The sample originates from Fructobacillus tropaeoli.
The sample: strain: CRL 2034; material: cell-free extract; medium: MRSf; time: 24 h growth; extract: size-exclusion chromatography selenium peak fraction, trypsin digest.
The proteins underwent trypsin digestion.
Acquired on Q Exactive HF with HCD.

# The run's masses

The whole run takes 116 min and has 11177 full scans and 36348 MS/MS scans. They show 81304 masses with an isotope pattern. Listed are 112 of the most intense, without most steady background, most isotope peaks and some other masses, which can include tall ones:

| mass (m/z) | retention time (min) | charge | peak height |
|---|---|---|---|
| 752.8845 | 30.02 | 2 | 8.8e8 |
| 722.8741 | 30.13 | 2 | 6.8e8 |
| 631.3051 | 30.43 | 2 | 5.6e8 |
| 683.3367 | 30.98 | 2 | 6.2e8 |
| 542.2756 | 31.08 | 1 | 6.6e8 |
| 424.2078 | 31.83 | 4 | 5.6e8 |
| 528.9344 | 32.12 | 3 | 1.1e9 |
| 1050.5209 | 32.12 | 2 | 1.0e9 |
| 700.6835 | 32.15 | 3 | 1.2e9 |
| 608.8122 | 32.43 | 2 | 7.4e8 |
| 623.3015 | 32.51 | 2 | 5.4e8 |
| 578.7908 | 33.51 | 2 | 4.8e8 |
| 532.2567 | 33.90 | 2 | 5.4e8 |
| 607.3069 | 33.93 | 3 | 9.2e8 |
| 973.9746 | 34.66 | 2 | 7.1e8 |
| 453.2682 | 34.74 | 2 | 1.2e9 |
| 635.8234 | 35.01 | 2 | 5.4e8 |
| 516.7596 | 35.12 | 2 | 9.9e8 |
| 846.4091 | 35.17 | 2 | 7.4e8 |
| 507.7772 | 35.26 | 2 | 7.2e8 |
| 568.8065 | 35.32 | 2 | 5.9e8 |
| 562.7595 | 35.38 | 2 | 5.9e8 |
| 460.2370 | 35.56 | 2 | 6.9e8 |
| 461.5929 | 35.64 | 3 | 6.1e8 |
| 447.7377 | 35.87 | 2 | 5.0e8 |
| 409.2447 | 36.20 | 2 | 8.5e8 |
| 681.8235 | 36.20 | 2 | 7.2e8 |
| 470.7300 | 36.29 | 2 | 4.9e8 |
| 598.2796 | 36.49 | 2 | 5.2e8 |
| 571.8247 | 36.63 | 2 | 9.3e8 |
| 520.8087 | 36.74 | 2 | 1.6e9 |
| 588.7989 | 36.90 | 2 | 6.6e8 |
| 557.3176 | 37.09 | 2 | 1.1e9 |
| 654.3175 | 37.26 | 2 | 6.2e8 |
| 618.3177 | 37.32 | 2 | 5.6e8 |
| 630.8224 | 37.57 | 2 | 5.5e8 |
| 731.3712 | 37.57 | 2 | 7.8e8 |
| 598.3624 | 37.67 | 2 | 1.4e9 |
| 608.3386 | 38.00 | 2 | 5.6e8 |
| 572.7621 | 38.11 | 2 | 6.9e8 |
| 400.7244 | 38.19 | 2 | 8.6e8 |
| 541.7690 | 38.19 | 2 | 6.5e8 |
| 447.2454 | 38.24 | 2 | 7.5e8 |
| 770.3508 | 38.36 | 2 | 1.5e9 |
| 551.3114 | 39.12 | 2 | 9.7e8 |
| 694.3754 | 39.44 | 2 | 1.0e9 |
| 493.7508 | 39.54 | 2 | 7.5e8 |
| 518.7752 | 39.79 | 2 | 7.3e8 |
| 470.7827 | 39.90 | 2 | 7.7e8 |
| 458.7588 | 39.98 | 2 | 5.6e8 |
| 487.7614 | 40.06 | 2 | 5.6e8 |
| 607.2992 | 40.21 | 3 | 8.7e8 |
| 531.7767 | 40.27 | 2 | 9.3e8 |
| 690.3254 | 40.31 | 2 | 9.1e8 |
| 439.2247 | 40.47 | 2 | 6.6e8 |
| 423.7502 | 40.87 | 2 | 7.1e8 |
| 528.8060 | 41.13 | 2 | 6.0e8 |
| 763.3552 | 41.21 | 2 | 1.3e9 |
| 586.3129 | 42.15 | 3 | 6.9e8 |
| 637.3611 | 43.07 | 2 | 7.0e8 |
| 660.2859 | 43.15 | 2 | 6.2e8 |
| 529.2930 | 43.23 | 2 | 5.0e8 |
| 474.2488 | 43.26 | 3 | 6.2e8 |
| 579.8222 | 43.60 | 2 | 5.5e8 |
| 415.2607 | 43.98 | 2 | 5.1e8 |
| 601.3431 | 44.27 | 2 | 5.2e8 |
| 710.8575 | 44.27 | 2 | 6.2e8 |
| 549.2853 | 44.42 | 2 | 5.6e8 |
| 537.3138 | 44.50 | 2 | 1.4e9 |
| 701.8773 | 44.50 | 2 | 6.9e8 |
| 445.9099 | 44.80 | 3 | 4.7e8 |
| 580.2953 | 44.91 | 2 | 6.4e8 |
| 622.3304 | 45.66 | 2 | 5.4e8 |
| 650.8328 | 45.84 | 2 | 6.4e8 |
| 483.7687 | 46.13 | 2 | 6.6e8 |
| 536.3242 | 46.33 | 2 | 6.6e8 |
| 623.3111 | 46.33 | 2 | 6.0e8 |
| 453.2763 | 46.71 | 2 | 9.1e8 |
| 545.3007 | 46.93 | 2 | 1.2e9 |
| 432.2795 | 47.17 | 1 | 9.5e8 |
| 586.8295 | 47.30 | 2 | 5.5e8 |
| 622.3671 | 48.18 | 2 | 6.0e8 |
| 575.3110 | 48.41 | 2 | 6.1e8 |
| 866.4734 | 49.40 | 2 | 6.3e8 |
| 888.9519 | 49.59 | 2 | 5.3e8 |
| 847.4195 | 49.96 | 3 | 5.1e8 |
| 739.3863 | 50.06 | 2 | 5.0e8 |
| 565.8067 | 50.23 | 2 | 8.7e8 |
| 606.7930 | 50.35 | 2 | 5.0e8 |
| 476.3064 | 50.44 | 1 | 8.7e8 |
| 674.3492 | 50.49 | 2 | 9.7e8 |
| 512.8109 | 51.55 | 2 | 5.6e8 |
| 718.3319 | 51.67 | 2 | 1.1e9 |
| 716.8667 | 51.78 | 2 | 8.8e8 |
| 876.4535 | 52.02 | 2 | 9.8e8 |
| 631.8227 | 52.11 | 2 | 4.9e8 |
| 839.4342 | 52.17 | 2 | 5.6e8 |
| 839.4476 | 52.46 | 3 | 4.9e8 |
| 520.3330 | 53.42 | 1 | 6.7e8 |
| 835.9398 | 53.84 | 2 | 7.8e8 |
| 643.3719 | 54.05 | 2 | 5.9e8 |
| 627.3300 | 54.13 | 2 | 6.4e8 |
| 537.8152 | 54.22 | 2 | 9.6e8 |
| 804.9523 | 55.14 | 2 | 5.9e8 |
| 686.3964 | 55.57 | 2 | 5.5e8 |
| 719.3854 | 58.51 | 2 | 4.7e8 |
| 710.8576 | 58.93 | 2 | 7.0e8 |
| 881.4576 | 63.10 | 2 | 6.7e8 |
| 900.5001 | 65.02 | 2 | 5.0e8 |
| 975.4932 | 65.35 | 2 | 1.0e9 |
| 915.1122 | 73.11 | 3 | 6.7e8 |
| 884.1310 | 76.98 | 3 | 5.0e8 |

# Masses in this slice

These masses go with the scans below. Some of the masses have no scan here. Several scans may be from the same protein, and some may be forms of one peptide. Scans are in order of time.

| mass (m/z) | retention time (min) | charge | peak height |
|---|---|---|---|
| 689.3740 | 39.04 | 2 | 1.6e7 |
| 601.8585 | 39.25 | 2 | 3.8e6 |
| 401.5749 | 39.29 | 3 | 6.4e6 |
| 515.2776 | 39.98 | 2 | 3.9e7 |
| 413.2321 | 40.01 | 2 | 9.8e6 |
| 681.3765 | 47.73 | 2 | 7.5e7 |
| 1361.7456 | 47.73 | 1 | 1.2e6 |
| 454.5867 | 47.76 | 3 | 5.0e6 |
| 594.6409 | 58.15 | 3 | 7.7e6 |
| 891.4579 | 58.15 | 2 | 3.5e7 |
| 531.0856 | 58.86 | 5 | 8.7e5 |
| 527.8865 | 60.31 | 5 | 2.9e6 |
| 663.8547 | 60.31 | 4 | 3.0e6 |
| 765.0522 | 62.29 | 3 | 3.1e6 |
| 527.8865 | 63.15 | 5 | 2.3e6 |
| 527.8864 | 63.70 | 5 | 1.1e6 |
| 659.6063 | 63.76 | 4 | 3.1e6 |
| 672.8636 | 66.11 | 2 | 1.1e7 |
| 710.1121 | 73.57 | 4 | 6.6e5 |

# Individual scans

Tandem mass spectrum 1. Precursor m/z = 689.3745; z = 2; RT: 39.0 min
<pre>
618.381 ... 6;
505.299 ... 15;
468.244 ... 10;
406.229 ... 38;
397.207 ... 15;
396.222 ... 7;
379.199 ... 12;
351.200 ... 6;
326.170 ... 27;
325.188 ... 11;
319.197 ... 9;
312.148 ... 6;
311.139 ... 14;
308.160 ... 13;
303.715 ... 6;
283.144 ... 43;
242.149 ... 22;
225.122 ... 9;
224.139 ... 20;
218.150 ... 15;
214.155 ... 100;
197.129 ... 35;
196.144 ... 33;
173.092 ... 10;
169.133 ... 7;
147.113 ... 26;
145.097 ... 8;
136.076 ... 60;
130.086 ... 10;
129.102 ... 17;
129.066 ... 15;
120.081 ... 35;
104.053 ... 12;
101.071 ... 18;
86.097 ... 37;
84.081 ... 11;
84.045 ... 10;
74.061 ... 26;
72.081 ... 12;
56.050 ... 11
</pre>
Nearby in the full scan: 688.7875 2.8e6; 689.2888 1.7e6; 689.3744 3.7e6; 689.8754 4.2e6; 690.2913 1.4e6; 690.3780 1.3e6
ID: QITAAM[Oxidation]QLVSTAK (99%)
Fragment ions: y1 at 147.113, y2 at 218.150, y3 at 319.197, y4 at 406.229, y5 at 505.299, y6 at 618.381, b2 at 242.149, y1-18 at 129.102, y1-17 at 130.086, b2-18 at 224.139, b2-17 at 225.122, b3-18 at 325.188, b3-17 at 326.170, b4-18 at 396.222, b4-17 at 397.207, b5-17 at 468.244, a1 at 101.071, a2 at 214.155, internal-TA-28 at 145.097, internal-TA at 173.092, imm V at 72.081, imm T at 74.061, imm Q-17 at 84.045, imm K-17 at 84.081, imm L/I at 86.097, imm M at 104.053

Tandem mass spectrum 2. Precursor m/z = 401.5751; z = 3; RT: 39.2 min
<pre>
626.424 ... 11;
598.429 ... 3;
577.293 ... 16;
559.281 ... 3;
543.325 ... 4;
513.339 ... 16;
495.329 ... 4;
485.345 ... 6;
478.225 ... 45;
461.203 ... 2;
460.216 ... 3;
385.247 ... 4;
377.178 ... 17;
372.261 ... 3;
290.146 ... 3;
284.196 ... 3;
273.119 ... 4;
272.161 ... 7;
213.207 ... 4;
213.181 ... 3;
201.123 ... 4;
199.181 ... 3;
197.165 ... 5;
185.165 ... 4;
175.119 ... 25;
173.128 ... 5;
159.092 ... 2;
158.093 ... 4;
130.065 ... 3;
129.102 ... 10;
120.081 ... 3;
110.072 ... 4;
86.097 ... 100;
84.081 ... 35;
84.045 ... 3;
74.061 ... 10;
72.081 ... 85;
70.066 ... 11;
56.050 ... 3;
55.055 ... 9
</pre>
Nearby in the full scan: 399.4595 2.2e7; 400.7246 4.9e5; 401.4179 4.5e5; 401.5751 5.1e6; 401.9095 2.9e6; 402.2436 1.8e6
ID: KTGILLVTSDR (99%)
Fragment ions: y1 at 175.119, y2 at 290.146, y3 at 377.178, y4 at 478.225, y5 at 577.293, b5 at 513.339, b6 at 626.424, y1-17 at 158.093, y2-17 at 273.119, y4-18 at 460.216, y4-17 at 461.203, y5-18 at 559.281, b5-18 at 495.329, a5 at 485.345, a6 at 598.429, internal-VT-28 at 173.128, internal-VT at 201.123, internal-TGI at 272.161, internal-GIL at 284.196, internal-TGIL at 385.247, imm V at 72.081, imm T at 74.061, imm K-17 at 84.081, imm L/I at 86.097

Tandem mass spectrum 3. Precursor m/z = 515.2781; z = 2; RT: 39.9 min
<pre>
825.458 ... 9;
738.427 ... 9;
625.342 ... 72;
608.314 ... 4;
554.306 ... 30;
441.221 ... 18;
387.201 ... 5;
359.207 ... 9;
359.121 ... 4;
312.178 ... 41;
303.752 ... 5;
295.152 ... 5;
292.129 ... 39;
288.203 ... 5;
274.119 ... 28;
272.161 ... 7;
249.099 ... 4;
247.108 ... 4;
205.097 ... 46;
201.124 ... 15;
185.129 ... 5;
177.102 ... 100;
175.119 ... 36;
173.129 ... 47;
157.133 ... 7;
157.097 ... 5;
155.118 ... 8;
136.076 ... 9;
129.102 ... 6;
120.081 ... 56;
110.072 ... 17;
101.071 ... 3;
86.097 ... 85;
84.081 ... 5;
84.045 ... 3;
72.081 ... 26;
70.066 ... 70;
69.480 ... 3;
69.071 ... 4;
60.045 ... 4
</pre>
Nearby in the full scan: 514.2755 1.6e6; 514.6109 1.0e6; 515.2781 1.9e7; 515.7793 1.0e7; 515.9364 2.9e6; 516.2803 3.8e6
ID: GFSIALEHR (99%)
Fragment ions: y1 at 175.119, y2 at 312.178, y3 at 441.221, y4 at 554.306, y5 at 625.342, y6 at 738.427, y7 at 825.458, b2 at 205.097, b3 at 292.129, y2-17 at 295.152, y5-17 at 608.314, b3-18 at 274.119, b4-18 at 387.201, a2 at 177.102, internal-IA-28 at 157.133, internal-SI-28 at 173.129, internal-IA at 185.129, internal-SI at 201.124, internal-SIA at 272.161, imm S at 60.045, imm E-18 at 84.045, imm L/I at 86.097, imm H at 110.072, imm F at 120.081

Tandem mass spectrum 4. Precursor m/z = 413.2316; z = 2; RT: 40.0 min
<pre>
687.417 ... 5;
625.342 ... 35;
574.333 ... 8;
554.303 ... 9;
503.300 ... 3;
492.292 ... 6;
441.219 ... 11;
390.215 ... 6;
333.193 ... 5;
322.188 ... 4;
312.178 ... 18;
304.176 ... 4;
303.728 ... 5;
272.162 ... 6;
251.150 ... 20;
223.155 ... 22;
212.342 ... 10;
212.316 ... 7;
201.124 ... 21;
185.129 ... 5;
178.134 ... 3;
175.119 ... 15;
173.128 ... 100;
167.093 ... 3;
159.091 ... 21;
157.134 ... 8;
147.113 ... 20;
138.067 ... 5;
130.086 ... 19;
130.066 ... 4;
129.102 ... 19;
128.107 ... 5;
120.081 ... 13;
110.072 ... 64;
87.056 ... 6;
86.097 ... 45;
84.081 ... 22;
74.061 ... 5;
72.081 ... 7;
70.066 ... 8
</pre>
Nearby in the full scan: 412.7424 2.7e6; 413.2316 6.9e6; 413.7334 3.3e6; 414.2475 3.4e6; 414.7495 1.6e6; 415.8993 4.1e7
Against scan 3, this peptide measures about 204.09 Da lighter. The two peak together, so the shorter may have broken off the longer in the ion source. The peaks in common include scan 3's y1, y2, y3, y4 and y5.
ID: SIALEHR (98%)
Fragment ions: y1 at 175.119, y2 at 312.178, y3 at 441.219, y4 at 554.303, y5 at 625.342, b2 at 201.124, b3 at 272.162, a2 at 173.128, internal-IA-28 at 157.134, internal-IA at 185.129, imm L/I at 86.097, imm H at 110.072

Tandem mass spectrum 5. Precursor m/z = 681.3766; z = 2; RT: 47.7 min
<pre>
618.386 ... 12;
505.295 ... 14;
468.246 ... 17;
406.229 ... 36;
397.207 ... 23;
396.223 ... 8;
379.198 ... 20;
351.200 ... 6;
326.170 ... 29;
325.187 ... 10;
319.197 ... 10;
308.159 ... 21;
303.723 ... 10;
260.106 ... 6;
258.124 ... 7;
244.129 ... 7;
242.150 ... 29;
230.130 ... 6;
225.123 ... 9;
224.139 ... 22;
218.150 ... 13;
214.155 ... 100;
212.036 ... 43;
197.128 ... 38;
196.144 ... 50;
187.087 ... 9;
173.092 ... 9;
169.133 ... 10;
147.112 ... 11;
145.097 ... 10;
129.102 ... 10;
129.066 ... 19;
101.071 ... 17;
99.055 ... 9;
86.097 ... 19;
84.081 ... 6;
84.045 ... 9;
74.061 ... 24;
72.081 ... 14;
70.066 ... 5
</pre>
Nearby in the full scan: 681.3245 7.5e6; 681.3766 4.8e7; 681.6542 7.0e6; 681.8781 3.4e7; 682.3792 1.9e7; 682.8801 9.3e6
Compared with scan 1, this peptide measures about 16.00 Da lighter. The peaks in common include scan 1's b2, y1, y2, y3, y4, y5 and y6.
ID: QITAAMQLVSTAK (99%)
Fragment ions: y1 at 147.112, y2 at 218.150, y3 at 319.197, y4 at 406.229, y5 at 505.295, y6 at 618.386, b2 at 242.150, y1-18 at 129.102, b2-18 at 224.139, b2-17 at 225.123, b3-18 at 325.187, b3-17 at 326.170, b4-18 at 396.223, b4-17 at 397.207, b5-17 at 468.246, a1 at 101.071, a2 at 214.155, internal-TA-28 at 145.097, internal-TA at 173.092, internal-TAA at 244.129, internal-MQ at 260.106, imm V at 72.081, imm T at 74.061, imm Q-17 at 84.045, imm K-17 at 84.081, imm L/I at 86.097

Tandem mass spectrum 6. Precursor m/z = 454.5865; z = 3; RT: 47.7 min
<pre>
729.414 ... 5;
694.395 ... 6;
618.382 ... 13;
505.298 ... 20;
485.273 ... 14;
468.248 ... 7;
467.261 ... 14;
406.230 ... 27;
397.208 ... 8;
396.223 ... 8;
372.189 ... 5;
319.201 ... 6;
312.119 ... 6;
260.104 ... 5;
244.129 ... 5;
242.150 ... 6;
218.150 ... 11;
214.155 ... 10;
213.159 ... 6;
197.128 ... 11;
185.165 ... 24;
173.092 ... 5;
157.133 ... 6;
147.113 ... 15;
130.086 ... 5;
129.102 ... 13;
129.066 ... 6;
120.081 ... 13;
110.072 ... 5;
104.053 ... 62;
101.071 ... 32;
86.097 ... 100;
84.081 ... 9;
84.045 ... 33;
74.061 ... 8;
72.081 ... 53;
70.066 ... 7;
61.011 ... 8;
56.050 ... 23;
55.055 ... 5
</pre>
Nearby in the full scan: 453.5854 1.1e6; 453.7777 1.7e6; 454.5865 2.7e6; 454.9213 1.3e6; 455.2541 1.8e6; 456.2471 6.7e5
Same neutral mass as scan 5, at another charge and at about the same time. The peaks in common include that scan's b2, y1, y2, y3, y4, y5 and y6.
ID: QITAAMQLVSTAK (99%)
Fragment ions: y1 at 147.113, y1(2+) at 74.061, y2 at 218.150, y3 at 319.201, y4 at 406.230, y5 at 505.298, y6 at 618.382, b2 at 242.150, b5 at 485.273, y1-18 at 129.102, y1-17 at 130.086, y7-17 at 729.414, b4-18 at 396.223, b4-17 at 397.208, b5-18 at 467.261, b5-17 at 468.248, a1 at 101.071, a2 at 214.155, internal-TA at 173.092, internal-LV-28 at 185.165, internal-LV at 213.159, internal-TAA at 244.129, internal-MQ at 260.104, imm V at 72.081, imm Q-17 at 84.045, imm K-17 at 84.081, imm L/I at 86.097, imm M at 104.053

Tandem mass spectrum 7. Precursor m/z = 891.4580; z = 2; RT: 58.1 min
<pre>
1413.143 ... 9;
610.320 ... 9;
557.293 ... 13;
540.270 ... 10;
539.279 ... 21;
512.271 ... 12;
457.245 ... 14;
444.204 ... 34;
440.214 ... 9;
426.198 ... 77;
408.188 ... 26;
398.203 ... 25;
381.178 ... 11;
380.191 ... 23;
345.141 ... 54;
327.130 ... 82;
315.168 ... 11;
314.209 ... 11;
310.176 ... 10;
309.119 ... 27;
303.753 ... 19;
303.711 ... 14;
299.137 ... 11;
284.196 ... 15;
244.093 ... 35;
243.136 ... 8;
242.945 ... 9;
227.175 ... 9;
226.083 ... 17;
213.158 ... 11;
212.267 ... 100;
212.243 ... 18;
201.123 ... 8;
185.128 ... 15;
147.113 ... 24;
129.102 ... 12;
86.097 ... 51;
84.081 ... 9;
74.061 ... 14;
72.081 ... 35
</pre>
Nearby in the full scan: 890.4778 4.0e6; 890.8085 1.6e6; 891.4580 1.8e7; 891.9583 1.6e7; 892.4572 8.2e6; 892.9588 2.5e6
ID: ENTVILAIGGNGADFYK (90%)
Fragment ions: y1 at 147.113, y2 at 310.176, y3 at 457.245, b2 at 244.093, b3 at 345.141, b4 at 444.204, b5 at 557.293, y1-18 at 129.102, y3-17 at 440.214, b2-18 at 226.083, b3-18 at 327.130, b4-18 at 426.198, b5-18 at 539.279, b5-17 at 540.270, internal-LA at 185.128, internal-TV at 201.123, internal-VI at 213.158, internal-IL at 227.175, internal-TVI at 314.209, internal-NTV at 315.168, imm V at 72.081, imm T at 74.061, imm K-17 at 84.081, imm L/I at 86.097

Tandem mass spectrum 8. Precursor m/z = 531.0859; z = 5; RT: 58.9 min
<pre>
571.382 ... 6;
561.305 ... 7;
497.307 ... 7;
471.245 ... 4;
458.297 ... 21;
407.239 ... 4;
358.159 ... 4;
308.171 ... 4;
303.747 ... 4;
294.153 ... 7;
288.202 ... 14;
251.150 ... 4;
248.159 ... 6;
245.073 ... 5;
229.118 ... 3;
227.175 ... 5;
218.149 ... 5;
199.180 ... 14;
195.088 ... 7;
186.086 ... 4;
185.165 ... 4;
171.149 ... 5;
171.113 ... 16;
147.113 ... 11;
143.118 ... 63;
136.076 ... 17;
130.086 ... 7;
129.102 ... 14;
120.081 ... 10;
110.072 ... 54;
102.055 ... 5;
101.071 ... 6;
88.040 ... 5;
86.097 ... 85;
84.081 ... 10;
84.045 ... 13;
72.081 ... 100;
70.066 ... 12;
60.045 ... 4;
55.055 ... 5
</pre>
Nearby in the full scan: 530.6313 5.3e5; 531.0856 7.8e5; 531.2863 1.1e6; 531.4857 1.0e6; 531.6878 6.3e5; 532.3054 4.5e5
ID: AVVGHLIEAHVLDNVDSAHLPM[Oxidation]VAK (60%) or something else (40%)
Fragment ions: y1 at 147.113, y2 at 218.149, y5 at 561.305, b2 at 171.113, y1-18 at 129.102, y1-17 at 130.086, y5-64 at 497.307, a2 at 143.118, internal-GH at 195.088, internal-LI-28 at 199.180, internal-LI at 227.175, internal-LD at 229.118, internal-HL at 251.150, internal-GHL at 308.171, internal-VGHL at 407.239, imm S at 60.045, imm P at 70.066, imm V at 72.081, imm E-18 at 84.045, imm K-17 at 84.081, imm L/I at 86.097, imm D at 88.040, imm E at 102.055, imm H at 110.072

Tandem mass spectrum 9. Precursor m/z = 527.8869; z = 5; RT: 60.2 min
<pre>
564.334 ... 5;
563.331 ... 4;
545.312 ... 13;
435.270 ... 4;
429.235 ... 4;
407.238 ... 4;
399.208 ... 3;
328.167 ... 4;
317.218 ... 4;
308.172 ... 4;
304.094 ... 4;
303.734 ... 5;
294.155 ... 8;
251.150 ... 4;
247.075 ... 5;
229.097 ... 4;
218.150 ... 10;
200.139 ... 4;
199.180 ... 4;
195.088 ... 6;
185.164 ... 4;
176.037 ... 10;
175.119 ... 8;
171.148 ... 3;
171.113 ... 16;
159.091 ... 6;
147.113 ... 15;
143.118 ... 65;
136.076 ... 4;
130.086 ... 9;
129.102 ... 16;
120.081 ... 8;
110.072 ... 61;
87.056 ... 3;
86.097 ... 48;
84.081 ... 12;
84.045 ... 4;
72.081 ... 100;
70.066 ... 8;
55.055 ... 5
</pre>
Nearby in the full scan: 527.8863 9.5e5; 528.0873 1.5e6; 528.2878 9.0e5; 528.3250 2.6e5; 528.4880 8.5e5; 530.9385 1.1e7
ID: AVVGHLIEAHVLDNVDSAHLPMVAK (60%) or something else (40%)
Fragment ions: y1 at 147.113, y2 at 218.150, y3 at 317.218, y5 at 545.312, b2 at 171.113, y1-18 at 129.102, y1-17 at 130.086, y2-18 at 200.139, a2 at 143.118, internal-GH at 195.088, internal-HL at 251.150, internal-VGH at 294.155, internal-GHL at 308.172, internal-PMV at 328.167, internal-PMVA at 399.208, internal-VGHL at 407.238, imm P at 70.066, imm V at 72.081, imm E-18 at 84.045, imm K-17 at 84.081, imm L/I at 86.097, imm N at 87.056, imm H at 110.072

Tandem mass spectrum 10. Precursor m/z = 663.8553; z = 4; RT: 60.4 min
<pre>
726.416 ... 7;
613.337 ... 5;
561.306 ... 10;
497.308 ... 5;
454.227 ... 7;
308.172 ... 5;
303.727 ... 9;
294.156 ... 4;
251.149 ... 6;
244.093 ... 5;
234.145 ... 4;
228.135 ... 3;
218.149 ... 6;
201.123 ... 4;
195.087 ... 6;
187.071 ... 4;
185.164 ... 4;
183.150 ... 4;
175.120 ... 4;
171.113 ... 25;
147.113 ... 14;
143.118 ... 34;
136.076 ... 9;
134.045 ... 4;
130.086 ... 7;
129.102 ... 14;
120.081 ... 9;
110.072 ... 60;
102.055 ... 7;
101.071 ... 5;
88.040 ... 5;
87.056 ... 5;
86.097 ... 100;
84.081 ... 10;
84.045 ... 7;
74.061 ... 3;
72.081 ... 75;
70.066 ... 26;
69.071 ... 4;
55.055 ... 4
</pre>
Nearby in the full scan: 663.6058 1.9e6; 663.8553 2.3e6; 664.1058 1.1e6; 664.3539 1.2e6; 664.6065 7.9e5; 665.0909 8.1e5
ID: AVVGHLIEAHVLDNVDSAHLPM[Oxidation]VAK via the M+1 peak (55%) or something else (45%)
Fragment ions: y1 at 147.113, y1(2+) at 74.061, y2 at 218.149, y5 at 561.306, b2 at 171.113, y1-18 at 129.102, y1-17 at 130.086, y2-17 at 201.123, y5-64 at 497.308, a2 at 143.118, internal-GH at 195.087, internal-HL at 251.149, internal-VGH at 294.156, internal-GHL at 308.172, imm P at 70.066, imm V at 72.081, imm E-18 at 84.045, imm K-17 at 84.081, imm L/I at 86.097, imm N at 87.056, imm D at 88.040, imm E at 102.055, imm H at 110.072

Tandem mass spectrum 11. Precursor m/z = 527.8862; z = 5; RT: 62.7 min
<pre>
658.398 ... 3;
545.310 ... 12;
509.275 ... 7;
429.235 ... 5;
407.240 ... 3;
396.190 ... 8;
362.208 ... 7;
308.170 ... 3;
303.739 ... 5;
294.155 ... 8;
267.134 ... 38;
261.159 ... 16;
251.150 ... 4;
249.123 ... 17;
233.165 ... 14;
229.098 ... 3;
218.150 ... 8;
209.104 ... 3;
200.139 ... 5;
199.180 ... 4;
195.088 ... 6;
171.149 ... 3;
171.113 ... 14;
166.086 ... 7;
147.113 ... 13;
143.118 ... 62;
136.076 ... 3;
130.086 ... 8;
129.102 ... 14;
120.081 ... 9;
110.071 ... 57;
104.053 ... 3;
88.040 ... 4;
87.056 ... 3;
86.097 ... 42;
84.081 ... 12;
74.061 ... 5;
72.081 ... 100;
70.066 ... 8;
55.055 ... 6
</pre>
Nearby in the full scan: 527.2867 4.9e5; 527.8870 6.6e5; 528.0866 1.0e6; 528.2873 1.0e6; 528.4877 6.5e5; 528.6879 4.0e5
ID: AVVGHLIEAHVLDNVDSAHLPMVAK (60%) or something else (40%)
Fragment ions: y1 at 147.113, y1(2+) at 74.061, y2 at 218.150, y5 at 545.310, y6 at 658.398, b2 at 171.113, y1-18 at 129.102, y1-17 at 130.086, y2-18 at 200.139, a2 at 143.118, internal-GH at 195.088, internal-AH at 209.104, internal-HL at 251.150, internal-VGH at 294.155, internal-GHL at 308.170, internal-VGHL at 407.240, imm P at 70.066, imm V at 72.081, imm K-17 at 84.081, imm L/I at 86.097, imm N at 87.056, imm D at 88.040, imm M at 104.053, imm H at 110.071

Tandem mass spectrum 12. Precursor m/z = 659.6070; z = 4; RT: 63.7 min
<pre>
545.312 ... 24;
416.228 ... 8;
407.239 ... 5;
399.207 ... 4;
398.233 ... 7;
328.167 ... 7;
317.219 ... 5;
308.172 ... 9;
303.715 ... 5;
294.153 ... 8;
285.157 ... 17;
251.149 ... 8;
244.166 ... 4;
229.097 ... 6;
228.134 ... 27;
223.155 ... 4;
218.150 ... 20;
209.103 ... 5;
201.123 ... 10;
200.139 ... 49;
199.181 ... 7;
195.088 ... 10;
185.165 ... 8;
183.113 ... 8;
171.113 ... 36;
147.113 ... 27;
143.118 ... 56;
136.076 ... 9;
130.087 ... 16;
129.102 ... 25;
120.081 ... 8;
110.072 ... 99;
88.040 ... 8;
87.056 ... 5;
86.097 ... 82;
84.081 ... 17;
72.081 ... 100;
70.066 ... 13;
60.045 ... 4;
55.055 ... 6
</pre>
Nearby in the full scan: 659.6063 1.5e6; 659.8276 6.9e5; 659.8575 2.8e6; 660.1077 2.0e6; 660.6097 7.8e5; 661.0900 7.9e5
ID: AVVGHLIEAHVLDNVDSAHLPMVAK (90%)
Fragment ions: y1 at 147.113, y2 at 218.150, y3 at 317.219, y5 at 545.312, y7(2+) at 398.233, b2 at 171.113, y1-18 at 129.102, y1-17 at 130.087, y2-18 at 200.139, y2-17 at 201.123, a2 at 143.118, internal-GH at 195.088, internal-AH at 209.103, internal-HL-28 at 223.155, internal-HL at 251.149, internal-GHL at 308.172, internal-PMV at 328.167, internal-PMVA at 399.207, internal-VGHL at 407.239, imm S at 60.045, imm P at 70.066, imm V at 72.081, imm K-17 at 84.081, imm L/I at 86.097, imm N at 87.056, imm D at 88.040, imm H at 110.072

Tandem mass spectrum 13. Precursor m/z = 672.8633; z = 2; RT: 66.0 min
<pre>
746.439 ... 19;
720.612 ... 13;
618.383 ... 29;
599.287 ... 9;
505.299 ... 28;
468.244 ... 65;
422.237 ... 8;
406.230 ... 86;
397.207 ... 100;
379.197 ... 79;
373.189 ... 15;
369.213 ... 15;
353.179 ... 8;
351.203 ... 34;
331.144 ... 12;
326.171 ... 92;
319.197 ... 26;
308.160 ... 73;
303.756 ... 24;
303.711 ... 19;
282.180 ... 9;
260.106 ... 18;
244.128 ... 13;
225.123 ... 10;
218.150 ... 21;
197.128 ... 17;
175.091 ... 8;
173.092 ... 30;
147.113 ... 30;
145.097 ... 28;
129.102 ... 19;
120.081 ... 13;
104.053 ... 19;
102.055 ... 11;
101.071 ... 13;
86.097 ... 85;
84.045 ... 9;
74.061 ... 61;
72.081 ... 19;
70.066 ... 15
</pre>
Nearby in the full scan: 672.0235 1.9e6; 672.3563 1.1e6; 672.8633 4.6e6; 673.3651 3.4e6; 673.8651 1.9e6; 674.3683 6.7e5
Relative to scan 6, the neutral mass is about 17.03 Da lighter. The peaks in common include scan 6's y1, y2, y3, y4, y5 and y6. Shifted by that mass: scan 6's b2 to 225.123, b5 to 468.244.
ID: [Gln->pyro-Glu]-QITAAMQLVSTAK (99%)
Fragment ions: y1 at 147.113, y2 at 218.150, y3 at 319.197, y4 at 406.230, y5 at 505.299, y6 at 618.383, y7 at 746.439, b2 at 225.123, b3 at 326.171, b4 at 397.207, b5 at 468.244, b6 at 599.287, y1-18 at 129.102, b3-18 at 308.160, b4-18 at 379.197, a1 at 84.045, a2 at 197.128, a4 at 369.213, internal-TA-28 at 145.097, internal-TA at 173.092, internal-TAA at 244.128, internal-MQ at 260.106, internal-AMQ at 331.144, internal-MQL at 373.189, imm V at 72.081, imm T at 74.061, imm L/I at 86.097, imm Q at 101.071, imm M at 104.053

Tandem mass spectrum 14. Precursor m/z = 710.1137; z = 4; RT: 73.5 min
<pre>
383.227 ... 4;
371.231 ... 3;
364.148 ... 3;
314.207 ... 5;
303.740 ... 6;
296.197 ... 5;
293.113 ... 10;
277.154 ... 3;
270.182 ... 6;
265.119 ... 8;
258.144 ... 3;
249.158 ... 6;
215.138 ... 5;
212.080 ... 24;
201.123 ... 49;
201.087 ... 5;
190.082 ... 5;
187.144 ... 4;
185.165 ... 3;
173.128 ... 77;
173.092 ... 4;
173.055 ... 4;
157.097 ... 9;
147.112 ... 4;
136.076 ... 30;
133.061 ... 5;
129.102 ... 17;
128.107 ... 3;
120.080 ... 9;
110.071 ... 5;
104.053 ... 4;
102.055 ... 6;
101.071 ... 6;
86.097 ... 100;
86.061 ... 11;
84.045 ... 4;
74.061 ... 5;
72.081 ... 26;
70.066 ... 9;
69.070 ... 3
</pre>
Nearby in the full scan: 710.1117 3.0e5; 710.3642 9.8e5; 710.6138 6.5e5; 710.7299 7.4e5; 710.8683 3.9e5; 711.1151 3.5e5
ID: TVISLYEAEAFDSLHLVYNHFVNR (60%) or something else (40%)
Fragment ions: b2 at 201.123, b3 at 314.207, b3-18 at 296.197, b4-18 at 383.227, a1 at 74.061, a2 at 173.128, internal-EA-28 at 173.092, internal-EA at 201.087, internal-LY-28 at 249.158, internal-YE-28 at 265.119, internal-LY at 277.154, internal-YE at 293.113, internal-YEA at 364.148, imm V at 72.081, imm E-18 at 84.045, imm L/I at 86.097, imm E at 102.055, imm H at 110.071, imm F at 120.080, imm Y at 136.076

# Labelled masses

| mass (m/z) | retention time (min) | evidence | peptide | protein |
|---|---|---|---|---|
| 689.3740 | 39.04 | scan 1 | QITAAM[Oxidation]QLVSTAK | atpG |
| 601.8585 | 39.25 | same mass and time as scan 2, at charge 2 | KTGILLVTSDR | atpG |
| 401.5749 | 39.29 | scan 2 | KTGILLVTSDR | atpG |
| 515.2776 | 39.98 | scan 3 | GFSIALEHR | atpG |
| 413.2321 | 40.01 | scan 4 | SIALEHR | atpG |
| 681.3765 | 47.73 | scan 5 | QITAAMQLVSTAK | atpG |
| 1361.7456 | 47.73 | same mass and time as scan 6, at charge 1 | QITAAMQLVSTAK | atpG |
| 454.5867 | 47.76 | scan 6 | QITAAMQLVSTAK | atpG |
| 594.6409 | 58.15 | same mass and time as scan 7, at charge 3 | ENTVILAIGGNGADFYK | atpG |
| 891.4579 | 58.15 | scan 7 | ENTVILAIGGNGADFYK | atpG |
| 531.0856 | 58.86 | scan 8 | AVVGHLIEAHVLDNVDSAHLPM[Oxidation]VAK (uncertain) | atpG, if the peptide is right |
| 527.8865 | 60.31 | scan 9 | AVVGHLIEAHVLDNVDSAHLPMVAK (uncertain) | atpG, if the peptide is right |
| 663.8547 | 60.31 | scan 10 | AVVGHLIEAHVLDNVDSAHLPM[Oxidation]VAK via the M+1 peak (uncertain) | atpG, if the peptide is right |
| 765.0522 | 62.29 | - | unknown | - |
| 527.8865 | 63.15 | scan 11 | AVVGHLIEAHVLDNVDSAHLPMVAK (uncertain) | atpG, if the peptide is right |
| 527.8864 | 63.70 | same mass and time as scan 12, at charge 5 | AVVGHLIEAHVLDNVDSAHLPMVAK | atpG |
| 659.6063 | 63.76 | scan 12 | AVVGHLIEAHVLDNVDSAHLPMVAK | atpG |
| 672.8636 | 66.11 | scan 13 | [Gln->pyro-Glu]-QITAAMQLVSTAK | atpG |
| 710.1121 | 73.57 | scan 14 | TVISLYEAEAFDSLHLVYNHFVNR (uncertain) | atpG, if the peptide is right |

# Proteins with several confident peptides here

- Scans 1, 2, 3, 4, 5, 6, 7, 12 and 13: 6 peptides of ATP synthase gamma chain (atpG, A0A3F3HCD2). These scans cover residues 19-31, 51-75, 80-90, 116-132 and 135-143 of its 303 residues. Scans 8, 9, 10, 11 and 14 may belong here too.